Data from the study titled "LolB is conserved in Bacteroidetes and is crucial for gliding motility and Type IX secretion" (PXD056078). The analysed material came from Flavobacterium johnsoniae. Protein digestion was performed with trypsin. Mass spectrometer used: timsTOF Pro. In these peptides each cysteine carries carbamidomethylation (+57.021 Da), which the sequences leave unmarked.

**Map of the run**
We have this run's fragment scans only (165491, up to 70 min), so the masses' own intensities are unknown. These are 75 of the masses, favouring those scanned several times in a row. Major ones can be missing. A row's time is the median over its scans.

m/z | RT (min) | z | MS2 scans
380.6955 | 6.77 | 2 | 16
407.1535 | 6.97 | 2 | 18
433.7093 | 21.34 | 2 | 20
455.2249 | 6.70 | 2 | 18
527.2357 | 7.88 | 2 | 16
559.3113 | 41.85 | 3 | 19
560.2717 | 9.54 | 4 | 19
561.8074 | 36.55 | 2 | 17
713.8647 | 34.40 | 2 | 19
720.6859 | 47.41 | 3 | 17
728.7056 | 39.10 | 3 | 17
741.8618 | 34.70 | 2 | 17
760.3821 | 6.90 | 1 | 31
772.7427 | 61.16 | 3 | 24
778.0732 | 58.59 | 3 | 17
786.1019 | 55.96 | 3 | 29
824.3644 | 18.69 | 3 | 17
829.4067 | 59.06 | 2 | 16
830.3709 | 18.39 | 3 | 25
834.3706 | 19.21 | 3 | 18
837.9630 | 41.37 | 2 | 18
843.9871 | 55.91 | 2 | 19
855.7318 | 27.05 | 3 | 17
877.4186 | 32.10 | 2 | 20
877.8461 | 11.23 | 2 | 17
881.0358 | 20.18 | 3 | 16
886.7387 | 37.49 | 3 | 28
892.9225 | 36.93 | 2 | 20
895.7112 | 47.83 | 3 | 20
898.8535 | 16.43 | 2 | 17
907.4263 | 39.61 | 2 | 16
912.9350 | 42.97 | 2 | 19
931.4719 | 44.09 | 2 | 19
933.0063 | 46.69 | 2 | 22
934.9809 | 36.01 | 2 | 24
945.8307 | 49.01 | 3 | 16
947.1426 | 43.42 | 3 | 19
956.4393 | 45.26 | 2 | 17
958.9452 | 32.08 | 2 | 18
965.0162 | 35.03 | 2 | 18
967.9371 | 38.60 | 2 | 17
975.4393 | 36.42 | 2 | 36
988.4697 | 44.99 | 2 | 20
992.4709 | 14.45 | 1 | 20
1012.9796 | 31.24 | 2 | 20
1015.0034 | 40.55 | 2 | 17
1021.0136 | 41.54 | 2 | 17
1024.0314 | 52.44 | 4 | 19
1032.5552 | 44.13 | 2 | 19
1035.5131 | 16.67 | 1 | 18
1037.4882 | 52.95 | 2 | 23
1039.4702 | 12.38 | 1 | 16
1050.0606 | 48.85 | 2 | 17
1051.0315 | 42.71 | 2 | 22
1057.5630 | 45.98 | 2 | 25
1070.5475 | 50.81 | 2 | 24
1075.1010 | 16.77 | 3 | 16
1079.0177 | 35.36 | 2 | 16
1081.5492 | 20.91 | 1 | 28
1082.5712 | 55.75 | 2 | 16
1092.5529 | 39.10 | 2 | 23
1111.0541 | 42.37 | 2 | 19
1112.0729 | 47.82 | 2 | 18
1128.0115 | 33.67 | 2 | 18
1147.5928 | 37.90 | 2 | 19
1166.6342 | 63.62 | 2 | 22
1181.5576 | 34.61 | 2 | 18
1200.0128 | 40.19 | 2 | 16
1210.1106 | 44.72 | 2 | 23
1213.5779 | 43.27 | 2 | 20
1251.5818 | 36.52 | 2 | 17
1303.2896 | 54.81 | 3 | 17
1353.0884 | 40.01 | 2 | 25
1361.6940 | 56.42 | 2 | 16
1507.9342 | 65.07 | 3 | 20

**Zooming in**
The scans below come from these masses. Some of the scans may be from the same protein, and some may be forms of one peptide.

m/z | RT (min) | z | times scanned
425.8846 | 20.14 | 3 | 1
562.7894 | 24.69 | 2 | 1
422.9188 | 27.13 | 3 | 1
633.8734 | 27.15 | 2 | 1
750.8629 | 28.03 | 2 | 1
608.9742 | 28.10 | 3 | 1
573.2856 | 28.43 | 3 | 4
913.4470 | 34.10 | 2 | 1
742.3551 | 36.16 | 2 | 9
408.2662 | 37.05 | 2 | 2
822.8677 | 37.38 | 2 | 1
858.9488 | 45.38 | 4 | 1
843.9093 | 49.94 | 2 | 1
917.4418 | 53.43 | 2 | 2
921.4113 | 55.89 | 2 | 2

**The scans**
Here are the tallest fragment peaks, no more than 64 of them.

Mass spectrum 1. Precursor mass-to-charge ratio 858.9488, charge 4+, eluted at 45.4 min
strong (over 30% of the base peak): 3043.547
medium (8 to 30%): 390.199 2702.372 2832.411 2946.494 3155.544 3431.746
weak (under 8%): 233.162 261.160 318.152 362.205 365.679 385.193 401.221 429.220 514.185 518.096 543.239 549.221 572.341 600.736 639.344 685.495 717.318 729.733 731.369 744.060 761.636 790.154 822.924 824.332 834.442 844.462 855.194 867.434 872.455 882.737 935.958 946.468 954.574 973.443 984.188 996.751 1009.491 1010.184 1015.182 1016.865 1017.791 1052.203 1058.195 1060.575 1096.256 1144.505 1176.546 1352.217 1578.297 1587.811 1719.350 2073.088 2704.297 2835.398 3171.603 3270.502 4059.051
Suggested sequence: FLEPIMSNSETIHQFGNNAYGKPATGLNILR (good, 90%)
Source protein: Peptidase M1 membrane alanine aminopeptidase domain-containing protein (SAMN05444388_101130, A0A1M5FVS1)
Fragment matches: 233.162 is a2, 261.160 is b2, 362.205 is a3, 390.199 is b3, 429.220 is int PIMS, 731.369 is b6, 834.442 is y23+++, 872.455 is y24+++, 954.574 is y9, 973.443 is b17++, 1015.182 is y28+++, 1058.195 is y29+++, 1578.297 is y29-NH3++, 2702.372 is y25, 2946.494 is y27, 3043.547 is y28, 3155.544 is y29-NH3

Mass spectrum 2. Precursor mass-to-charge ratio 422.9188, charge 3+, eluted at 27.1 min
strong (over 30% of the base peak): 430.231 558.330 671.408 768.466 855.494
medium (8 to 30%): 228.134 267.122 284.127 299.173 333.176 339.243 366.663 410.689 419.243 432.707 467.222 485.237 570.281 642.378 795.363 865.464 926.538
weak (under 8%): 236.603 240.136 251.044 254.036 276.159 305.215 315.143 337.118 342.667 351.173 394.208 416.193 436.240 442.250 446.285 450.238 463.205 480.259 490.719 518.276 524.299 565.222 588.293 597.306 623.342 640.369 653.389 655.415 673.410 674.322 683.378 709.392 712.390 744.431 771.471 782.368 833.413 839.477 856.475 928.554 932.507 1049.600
Suggested sequence: INLASPLKPGEK (firm, 99%)
Source protein: Peptidase M1 membrane alanine aminopeptidase domain-containing protein (SAMN05444388_101130, A0A1M5FVS1)
Fragment matches: 228.134 is b2, 276.159 is y2, 284.127 is int PGE, 299.173 is int NLA, 333.176 is y3, 339.243 is int PLK, 419.243 is y8-H2O++, 430.231 is y4, 558.330 is y5, 653.389 is y6-H2O, 671.408 is y6, 768.466 is y7, 855.494 is y8, 926.538 is y9

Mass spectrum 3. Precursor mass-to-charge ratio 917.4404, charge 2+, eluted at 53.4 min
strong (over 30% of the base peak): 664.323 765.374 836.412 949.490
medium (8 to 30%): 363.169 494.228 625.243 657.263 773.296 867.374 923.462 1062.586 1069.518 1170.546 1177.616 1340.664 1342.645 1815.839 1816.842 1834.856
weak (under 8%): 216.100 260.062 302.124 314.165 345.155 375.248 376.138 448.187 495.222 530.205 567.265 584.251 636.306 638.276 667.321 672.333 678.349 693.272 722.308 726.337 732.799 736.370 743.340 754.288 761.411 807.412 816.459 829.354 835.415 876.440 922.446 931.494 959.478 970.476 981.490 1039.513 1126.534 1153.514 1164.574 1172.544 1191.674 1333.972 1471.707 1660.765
Suggested sequence: FSQMYDLLATPNMFR (firm, 99%)
Source protein: Peptidase M1 membrane alanine aminopeptidase domain-containing protein (SAMN05444388_101130, A0A1M5FVS1)
Fragment matches: 216.100 is int SQ, 345.155 is b3-H2O, 363.169 is b3, 567.265 is y4, 657.263 is b5, 664.323 is y5, 736.370 is y12++, 754.288 is b6-H2O, 765.374 is y6, 836.412 is y7, 867.374 is b7-H2O, 931.494 is y8-H2O, 949.490 is y8, 1062.586 is y9, 1069.518 is b9, 1153.514 is b10-NH3, 1170.546 is b10, 1177.616 is y10, 1340.664 is y11, 1471.707 is y12

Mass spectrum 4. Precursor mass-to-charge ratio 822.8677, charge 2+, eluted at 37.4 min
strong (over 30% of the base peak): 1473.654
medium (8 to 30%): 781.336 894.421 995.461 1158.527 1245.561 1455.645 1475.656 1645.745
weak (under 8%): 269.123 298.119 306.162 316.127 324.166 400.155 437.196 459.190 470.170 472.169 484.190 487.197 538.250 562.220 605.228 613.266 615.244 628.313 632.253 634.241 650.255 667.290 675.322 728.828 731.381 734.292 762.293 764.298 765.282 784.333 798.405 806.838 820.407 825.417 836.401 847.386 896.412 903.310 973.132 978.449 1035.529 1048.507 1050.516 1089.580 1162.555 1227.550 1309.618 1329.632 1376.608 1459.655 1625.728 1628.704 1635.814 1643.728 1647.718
Suggested sequence: GNPMSYTINETMMR (firm, 99%)
Source protein: Peptidase M1 membrane alanine aminopeptidase domain-containing protein (SAMN05444388_101130, A0A1M5FVS1)
Fragment matches: 269.123 is b3, 306.162 is y2, 437.196 is y3, 470.170 is b5-NH3, 487.197 is b5, 538.250 is y4, 632.253 is b6-H2O, 650.255 is b6, 667.290 is y5, 728.828 is y12-NH3++, 734.292 is b7-NH3, 764.298 is y6-NH3, 781.336 is y6, 894.421 is y7, 978.449 is b9, 995.461 is y8, 1158.527 is y9, 1227.550 is y10-H2O, 1245.561 is y10, 1376.608 is y11, 1455.645 is y12-H2O, 1473.654 is y12

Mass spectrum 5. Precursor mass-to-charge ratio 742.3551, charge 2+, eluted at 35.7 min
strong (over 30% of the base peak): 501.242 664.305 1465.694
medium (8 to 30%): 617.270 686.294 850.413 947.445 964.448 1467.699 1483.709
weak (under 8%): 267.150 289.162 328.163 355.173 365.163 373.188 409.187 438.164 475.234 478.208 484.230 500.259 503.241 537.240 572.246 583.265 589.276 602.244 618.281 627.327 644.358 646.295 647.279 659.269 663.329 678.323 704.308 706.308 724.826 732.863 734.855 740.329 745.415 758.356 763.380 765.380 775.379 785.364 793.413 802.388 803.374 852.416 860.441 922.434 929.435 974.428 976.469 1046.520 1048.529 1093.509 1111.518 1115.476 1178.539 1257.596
Suggested sequence: QPFFNSVYPNNR isolated at M+1 (fair, 80%)
Source protein: SusC-like TonB-dependent receptor (Fjoh_0736, A5FLZ8), if the peptide is right
Fragment matches: 289.162 is y2, 355.173 is b3-H2O, 373.188 is b3, 500.259 is y4, 617.270 is b5-NH3, 646.295 is y5-NH3, 663.329 is y5, 704.308 is b6-NH3, 732.863 is precursor-H2O++, 802.388 is b7-H2O, 803.374 is b7-NH3, 1093.509 is y9-NH3, 1257.596 is y10

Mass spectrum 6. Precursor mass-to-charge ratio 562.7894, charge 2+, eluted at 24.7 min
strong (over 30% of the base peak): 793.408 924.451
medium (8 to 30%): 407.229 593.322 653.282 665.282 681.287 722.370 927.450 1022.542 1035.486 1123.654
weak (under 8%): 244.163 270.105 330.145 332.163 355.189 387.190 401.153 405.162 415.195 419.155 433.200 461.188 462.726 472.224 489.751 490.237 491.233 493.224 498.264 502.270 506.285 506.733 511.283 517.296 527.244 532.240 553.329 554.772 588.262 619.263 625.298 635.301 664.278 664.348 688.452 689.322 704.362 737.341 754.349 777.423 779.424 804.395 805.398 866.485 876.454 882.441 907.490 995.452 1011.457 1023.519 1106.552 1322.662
Suggested sequence: TVMAESVYPK (firm, 99%)
Source protein: Peptidase M1 membrane alanine aminopeptidase domain-containing protein (SAMN05444388_101130, A0A1M5FVS1)
Fragment matches: 244.163 is y2, 332.163 is b3, 407.229 is y3, 419.155 is int MAES, 462.726 is y8++, 532.240 is b5, 593.322 is y5, 704.362 is y6-H2O, 722.370 is y6, 793.408 is y7, 924.451 is y8, 1023.519 is y9

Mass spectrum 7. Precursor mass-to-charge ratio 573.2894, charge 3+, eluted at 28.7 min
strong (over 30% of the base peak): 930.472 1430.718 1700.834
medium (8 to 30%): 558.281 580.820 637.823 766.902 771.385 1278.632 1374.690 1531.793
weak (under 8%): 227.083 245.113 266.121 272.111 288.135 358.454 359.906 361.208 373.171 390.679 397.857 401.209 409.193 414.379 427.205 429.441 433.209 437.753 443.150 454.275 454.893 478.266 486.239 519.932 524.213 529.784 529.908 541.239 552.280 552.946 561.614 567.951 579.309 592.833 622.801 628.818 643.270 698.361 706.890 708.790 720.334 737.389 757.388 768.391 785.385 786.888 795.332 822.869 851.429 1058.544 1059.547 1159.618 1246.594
Suggested sequence: WTGVDTKPLCAQVDK (firm, 99%)
Source protein: Tetratricopeptide repeat protein (SAMN05444388_102488, A0A1M5JEH5)
Fragment matches: 245.113 is y2-NH3, 288.135 is b2, 361.208 is y3, 373.171 is int TGVD, 529.784 is y9++, 541.239 is b5-H2O, 628.818 is y11-H2O++, 637.823 is y11++, 720.334 is y6, 757.388 is y14-H2O++, 930.472 is y8, 1159.618 is y10, 1430.718 is y13, 1531.793 is y14

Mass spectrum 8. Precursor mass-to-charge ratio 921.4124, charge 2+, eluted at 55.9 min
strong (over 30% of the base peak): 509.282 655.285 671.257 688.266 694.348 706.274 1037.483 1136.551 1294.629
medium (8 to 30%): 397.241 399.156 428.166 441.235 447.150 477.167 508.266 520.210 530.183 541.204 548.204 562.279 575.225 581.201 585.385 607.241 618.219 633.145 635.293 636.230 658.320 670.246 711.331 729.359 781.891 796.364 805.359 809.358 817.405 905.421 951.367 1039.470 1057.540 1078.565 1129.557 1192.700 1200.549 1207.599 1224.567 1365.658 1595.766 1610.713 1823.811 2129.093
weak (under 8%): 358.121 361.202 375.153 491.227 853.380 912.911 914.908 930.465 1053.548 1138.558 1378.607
Suggested sequence: TMEDASAVDLDWFWR (firm, 99%)
Source protein: Peptidase M1 membrane alanine aminopeptidase domain-containing protein (SAMN05444388_101130, A0A1M5FVS1)
Fragment matches: 361.202 is y2, 477.167 is b4, 508.266 is y3, 520.210 is a5, 530.183 is b5-H2O, 548.204 is b5, 688.266 is b7-H2O, 694.348 is y4, 706.274 is b7, 796.364 is y13-H2O++, 805.359 is y13++, 809.358 is y5, 905.421 is y6-NH3, 912.911 is precursor-NH3++, 1037.483 is y7, 1136.551 is y8, 1207.599 is y9, 1294.629 is y10, 1365.658 is y11

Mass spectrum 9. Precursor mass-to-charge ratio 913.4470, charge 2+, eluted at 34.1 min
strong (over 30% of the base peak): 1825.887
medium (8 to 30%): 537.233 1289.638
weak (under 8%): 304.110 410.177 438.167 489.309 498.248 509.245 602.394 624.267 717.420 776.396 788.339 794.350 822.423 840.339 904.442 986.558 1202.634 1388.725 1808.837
Suggested sequence: [-17.0265]-QYYVSDTPTADIKDVK (firm, 99%)
Source protein: Peptidase M1 membrane alanine aminopeptidase domain-containing protein (SAMN05444388_101130, A0A1M5FVS1)
Fragment matches: 410.177 is a3, 438.167 is b3, 489.309 is y4, 537.233 is b4, 602.394 is y5, 624.267 is b5, 717.420 is y6, 776.396 is y14++, 840.339 is b7, 904.442 is precursor-H2O++, 986.558 is y9, 1202.634 is y11, 1289.638 is y12, 1388.725 is y13, 1825.887 is precursor

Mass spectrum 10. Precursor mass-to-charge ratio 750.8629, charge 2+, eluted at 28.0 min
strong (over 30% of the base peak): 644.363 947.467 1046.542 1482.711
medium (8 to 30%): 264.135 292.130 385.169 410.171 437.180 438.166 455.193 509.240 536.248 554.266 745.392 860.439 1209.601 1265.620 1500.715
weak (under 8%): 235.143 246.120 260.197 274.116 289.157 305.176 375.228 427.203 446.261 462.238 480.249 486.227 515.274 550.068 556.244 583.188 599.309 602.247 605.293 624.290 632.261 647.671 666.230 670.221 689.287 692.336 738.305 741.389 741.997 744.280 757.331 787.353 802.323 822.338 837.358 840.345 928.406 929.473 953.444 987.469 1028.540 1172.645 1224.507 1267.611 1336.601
Suggested sequence: QYYVSDTPTADIK (firm, 99%)
Source protein: Peptidase M1 membrane alanine aminopeptidase domain-containing protein (SAMN05444388_101130, A0A1M5FVS1)
Fragment matches: 260.197 is y2, 264.135 is a2, 274.116 is b2-H2O, 292.130 is b2, 375.228 is y3, 427.203 is a3, 437.180 is b3-H2O, 438.166 is b3-NH3, 446.261 is y4, 455.193 is b3, 536.248 is b4-H2O, 554.266 is b4, 644.363 is y6, 738.305 is b6-H2O, 840.345 is b7-NH3, 860.439 is y8, 947.467 is y9, 1046.542 is y10, 1209.601 is y11, 1224.507 is b11-NH3, 1336.601 is b12-H2O, 1500.715 is precursor

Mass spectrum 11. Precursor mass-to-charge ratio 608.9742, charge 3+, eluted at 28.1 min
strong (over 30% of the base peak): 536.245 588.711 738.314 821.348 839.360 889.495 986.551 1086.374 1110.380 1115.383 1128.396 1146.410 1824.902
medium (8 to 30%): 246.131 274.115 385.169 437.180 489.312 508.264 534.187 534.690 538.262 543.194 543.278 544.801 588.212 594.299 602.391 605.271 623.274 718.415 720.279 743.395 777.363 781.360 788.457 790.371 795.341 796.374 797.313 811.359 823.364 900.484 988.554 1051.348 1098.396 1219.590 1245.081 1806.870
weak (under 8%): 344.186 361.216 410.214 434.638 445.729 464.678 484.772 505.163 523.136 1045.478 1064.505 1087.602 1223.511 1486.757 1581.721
Compared with scan 9, this peptide measures about 0.98 Da lighter. Recurring here: that scan's y4, y5 and y9. Shifted by that mass: that scan's b5 to 623.274, b7 to 839.360.
Suggested sequence: QYYVS[-18.0106]DTPTADIKDVK (tentative, 60%); alternatively QYYVSD[-18.0106]TPTADIKDVK (speculative, 20%)
Source protein: Peptidase M1 membrane alanine aminopeptidase domain-containing protein (SAMN05444388_101130, A0A1M5FVS1)
Fragment matches (top candidate): 274.115 is b2-H2O, 344.186 is y3-NH3, 437.180 is b3-H2O, 484.772 is y9-H2O++, 489.312 is y4, 536.245 is b4-H2O, 602.391 is y5, 605.271 is b5-H2O, 623.274 is b5, 738.314 is b6, 781.360 is b14-H2O++, 788.457 is y7, 790.371 is b14++, 821.348 is b7-H2O, 839.360 is b7, 889.495 is y8, 986.551 is y9, 1087.602 is y10, 1223.511 is b11, 1824.902 is precursor

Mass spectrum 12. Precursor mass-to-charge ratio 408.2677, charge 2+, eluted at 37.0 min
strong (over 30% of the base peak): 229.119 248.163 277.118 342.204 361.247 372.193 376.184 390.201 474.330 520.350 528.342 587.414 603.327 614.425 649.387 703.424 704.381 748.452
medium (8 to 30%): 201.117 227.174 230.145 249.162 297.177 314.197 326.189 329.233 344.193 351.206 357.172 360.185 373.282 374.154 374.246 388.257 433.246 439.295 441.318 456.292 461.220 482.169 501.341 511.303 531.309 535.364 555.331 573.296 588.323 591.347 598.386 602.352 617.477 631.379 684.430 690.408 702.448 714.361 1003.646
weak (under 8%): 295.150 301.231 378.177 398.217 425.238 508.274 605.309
Suggested sequence: IDLLLTK (firm, 98%)
Source protein: Tetratricopeptide repeat protein (SAMN05444388_102488, A0A1M5JEH5)
Fragment matches: 229.119 is b2, 248.163 is y2, 342.204 is b3, 361.247 is y3, 474.330 is y4, 587.414 is y5, 684.430 is y6-H2O, 702.448 is y6

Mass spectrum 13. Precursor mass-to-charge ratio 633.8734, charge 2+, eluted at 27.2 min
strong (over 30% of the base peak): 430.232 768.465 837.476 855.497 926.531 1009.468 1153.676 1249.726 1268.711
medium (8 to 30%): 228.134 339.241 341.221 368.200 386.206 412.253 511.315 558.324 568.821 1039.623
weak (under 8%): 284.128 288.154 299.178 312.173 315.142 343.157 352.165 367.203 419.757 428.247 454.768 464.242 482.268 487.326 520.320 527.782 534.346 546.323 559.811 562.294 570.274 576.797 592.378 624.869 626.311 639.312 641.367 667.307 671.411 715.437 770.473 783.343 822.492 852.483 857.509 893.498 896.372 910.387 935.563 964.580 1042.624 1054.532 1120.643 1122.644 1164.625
The same neutral mass as scan 2, at another charge and at about the same time. Recurring here: that scan's b2, y4, y5, y6, y7, y8 and y9.
Suggested sequence: INLASPLKPGEK (firm, 99%)
Source protein: Peptidase M1 membrane alanine aminopeptidase domain-containing protein (SAMN05444388_101130, A0A1M5FVS1)
Fragment matches: 228.134 is b2, 284.128 is int PGE, 339.241 is int PLK, 341.221 is b3, 386.206 is int NLAS, 412.253 is b4, 428.247 is y8++, 430.232 is y4, 454.768 is y9-H2O++, 482.268 is b5-NH3, 511.315 is y10-H2O++, 520.320 is y10++, 558.324 is y5, 568.821 is y11-NH3++, 624.869 is precursor-H2O++, 671.411 is y6, 768.465 is y7, 837.476 is y8-H2O, 855.497 is y8, 926.531 is y9, 1039.623 is y10, 1120.643 is b11, 1153.676 is y11
Likely also present: VDSDHIDNLIK (2+, m/z 634.83): 487.326 is y4, 667.307 is b6, 715.437 is y6, 1009.468 is b9

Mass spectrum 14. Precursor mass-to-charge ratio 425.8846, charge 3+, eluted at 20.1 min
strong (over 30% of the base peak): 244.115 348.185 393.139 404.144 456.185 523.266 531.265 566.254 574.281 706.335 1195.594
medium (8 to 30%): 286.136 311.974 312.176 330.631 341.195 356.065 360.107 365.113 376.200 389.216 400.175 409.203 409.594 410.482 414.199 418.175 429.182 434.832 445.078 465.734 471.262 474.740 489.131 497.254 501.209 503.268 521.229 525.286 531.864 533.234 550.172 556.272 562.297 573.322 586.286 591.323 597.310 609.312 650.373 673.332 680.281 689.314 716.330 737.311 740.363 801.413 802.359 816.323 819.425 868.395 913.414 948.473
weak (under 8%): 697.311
Suggested sequence: IDVELDDKNSK (good, 90%)
Source protein: Peptidase M1 membrane alanine aminopeptidase domain-containing protein (SAMN05444388_101130, A0A1M5FVS1)
Fragment matches: 348.185 is y3, 465.734 is y8-H2O++, 474.740 is y8++, 556.272 is b10-H2O++, 574.281 is y5-NH3, 591.323 is y5, 689.314 is y6-NH3, 706.335 is y6, 801.413 is y7-H2O, 819.425 is y7, 948.473 is y8

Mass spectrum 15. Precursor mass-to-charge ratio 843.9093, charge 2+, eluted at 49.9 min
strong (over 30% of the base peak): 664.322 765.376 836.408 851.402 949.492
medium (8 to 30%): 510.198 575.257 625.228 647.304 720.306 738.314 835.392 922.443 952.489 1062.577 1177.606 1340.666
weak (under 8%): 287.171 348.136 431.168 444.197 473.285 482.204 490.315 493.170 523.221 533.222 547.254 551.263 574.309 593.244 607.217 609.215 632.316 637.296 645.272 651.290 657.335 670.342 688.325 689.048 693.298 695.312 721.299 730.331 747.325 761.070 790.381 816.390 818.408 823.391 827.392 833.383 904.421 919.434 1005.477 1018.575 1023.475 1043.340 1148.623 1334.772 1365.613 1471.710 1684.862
Compared with scan 3, the neutral mass is about 147.06 Da lighter. Shared peaks include scan 3's y5, y6, y7, y8, y9, y10, y11 and y12. Shifted by that mass: that scan's b5 to 510.198 (b4 here), b9 to 922.443 (b8 here), b10 to 1023.475 (b9 here).
Suggested sequence: SQMYDLLATPNMFR (firm, 99%)
Source protein: Peptidase M1 membrane alanine aminopeptidase domain-containing protein (SAMN05444388_101130, A0A1M5FVS1)
Fragment matches: 482.204 is a4, 493.170 is b4-NH3, 510.198 is b4, 523.221 is int MYDL, 607.217 is b5-H2O, 625.228 is b5, 647.304 is y5-NH3, 664.322 is y5, 720.306 is b6-H2O, 738.314 is b6, 765.376 is y6, 818.408 is y7-H2O, 833.383 is b7-H2O, 835.392 is precursor-NH3++, 836.408 is y7, 851.402 is b7, 904.421 is b8-H2O, 922.443 is b8, 949.492 is y8, 1005.477 is b9-H2O, 1023.475 is b9, 1062.577 is y9, 1177.606 is y10, 1340.666 is y11, 1365.613 is b12, 1471.710 is y12

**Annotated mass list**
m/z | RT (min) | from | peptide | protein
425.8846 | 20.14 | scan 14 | IDVELDDKNSK | Peptidase M1 membrane alanine aminopeptidase domain-containing protein (A0A1M5FVS1)
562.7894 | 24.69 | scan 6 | TVMAESVYPK | Peptidase M1 membrane alanine aminopeptidase domain-containing protein (A0A1M5FVS1)
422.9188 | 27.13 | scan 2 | INLASPLKPGEK | Peptidase M1 membrane alanine aminopeptidase domain-containing protein (A0A1M5FVS1)
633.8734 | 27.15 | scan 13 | INLASPLKPGEK | Peptidase M1 membrane alanine aminopeptidase domain-containing protein (A0A1M5FVS1)
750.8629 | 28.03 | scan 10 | QYYVSDTPTADIK | Peptidase M1 membrane alanine aminopeptidase domain-containing protein (A0A1M5FVS1)
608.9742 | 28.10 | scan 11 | QYYVS[-18.0106]DTPTADIKDVK (site uncertain) | Peptidase M1 membrane alanine aminopeptidase domain-containing protein (A0A1M5FVS1)
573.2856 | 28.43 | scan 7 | WTGVDTKPLCAQVDK | Tetratricopeptide repeat protein (A0A1M5JEH5)
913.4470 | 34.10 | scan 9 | [-17.0265]-QYYVSDTPTADIKDVK | Peptidase M1 membrane alanine aminopeptidase domain-containing protein (A0A1M5FVS1)
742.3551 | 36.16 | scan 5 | QPFFNSVYPNNR isolated at M+1 (uncertain) | SusC-like TonB-dependent receptor (A5FLZ8), if the peptide is right
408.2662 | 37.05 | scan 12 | IDLLLTK | Tetratricopeptide repeat protein (A0A1M5JEH5)
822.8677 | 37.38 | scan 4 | GNPMSYTINETMMR | Peptidase M1 membrane alanine aminopeptidase domain-containing protein (A0A1M5FVS1)
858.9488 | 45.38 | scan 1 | FLEPIMSNSETIHQFGNNAYGKPATGLNILR | Peptidase M1 membrane alanine aminopeptidase domain-containing protein (A0A1M5FVS1)
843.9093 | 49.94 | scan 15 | SQMYDLLATPNMFR | Peptidase M1 membrane alanine aminopeptidase domain-containing protein (A0A1M5FVS1)
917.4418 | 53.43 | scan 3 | FSQMYDLLATPNMFR | Peptidase M1 membrane alanine aminopeptidase domain-containing protein (A0A1M5FVS1)
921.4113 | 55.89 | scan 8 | TMEDASAVDLDWFWR | Peptidase M1 membrane alanine aminopeptidase domain-containing protein (A0A1M5FVS1)

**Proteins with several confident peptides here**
- Scans 1, 2, 3, 4, 6, 8, 9, 10, 11, 13, 14 and 15: 10 peptides of Peptidase M1 membrane alanine aminopeptidase domain-containing protein (SAMN05444388_101130, A0A1M5FVS1). These scans cover residues 34-48, 67-77, 152-177, 344-353, 489-519, 552-566 and 584-599 of its 745 residues.
- Scans 7 and 12: 2 peptides of Tetratricopeptide repeat protein (SAMN05444388_102488, A0A1M5JEH5). These scans cover residues 79-85 and 161-175 of its 206 residues.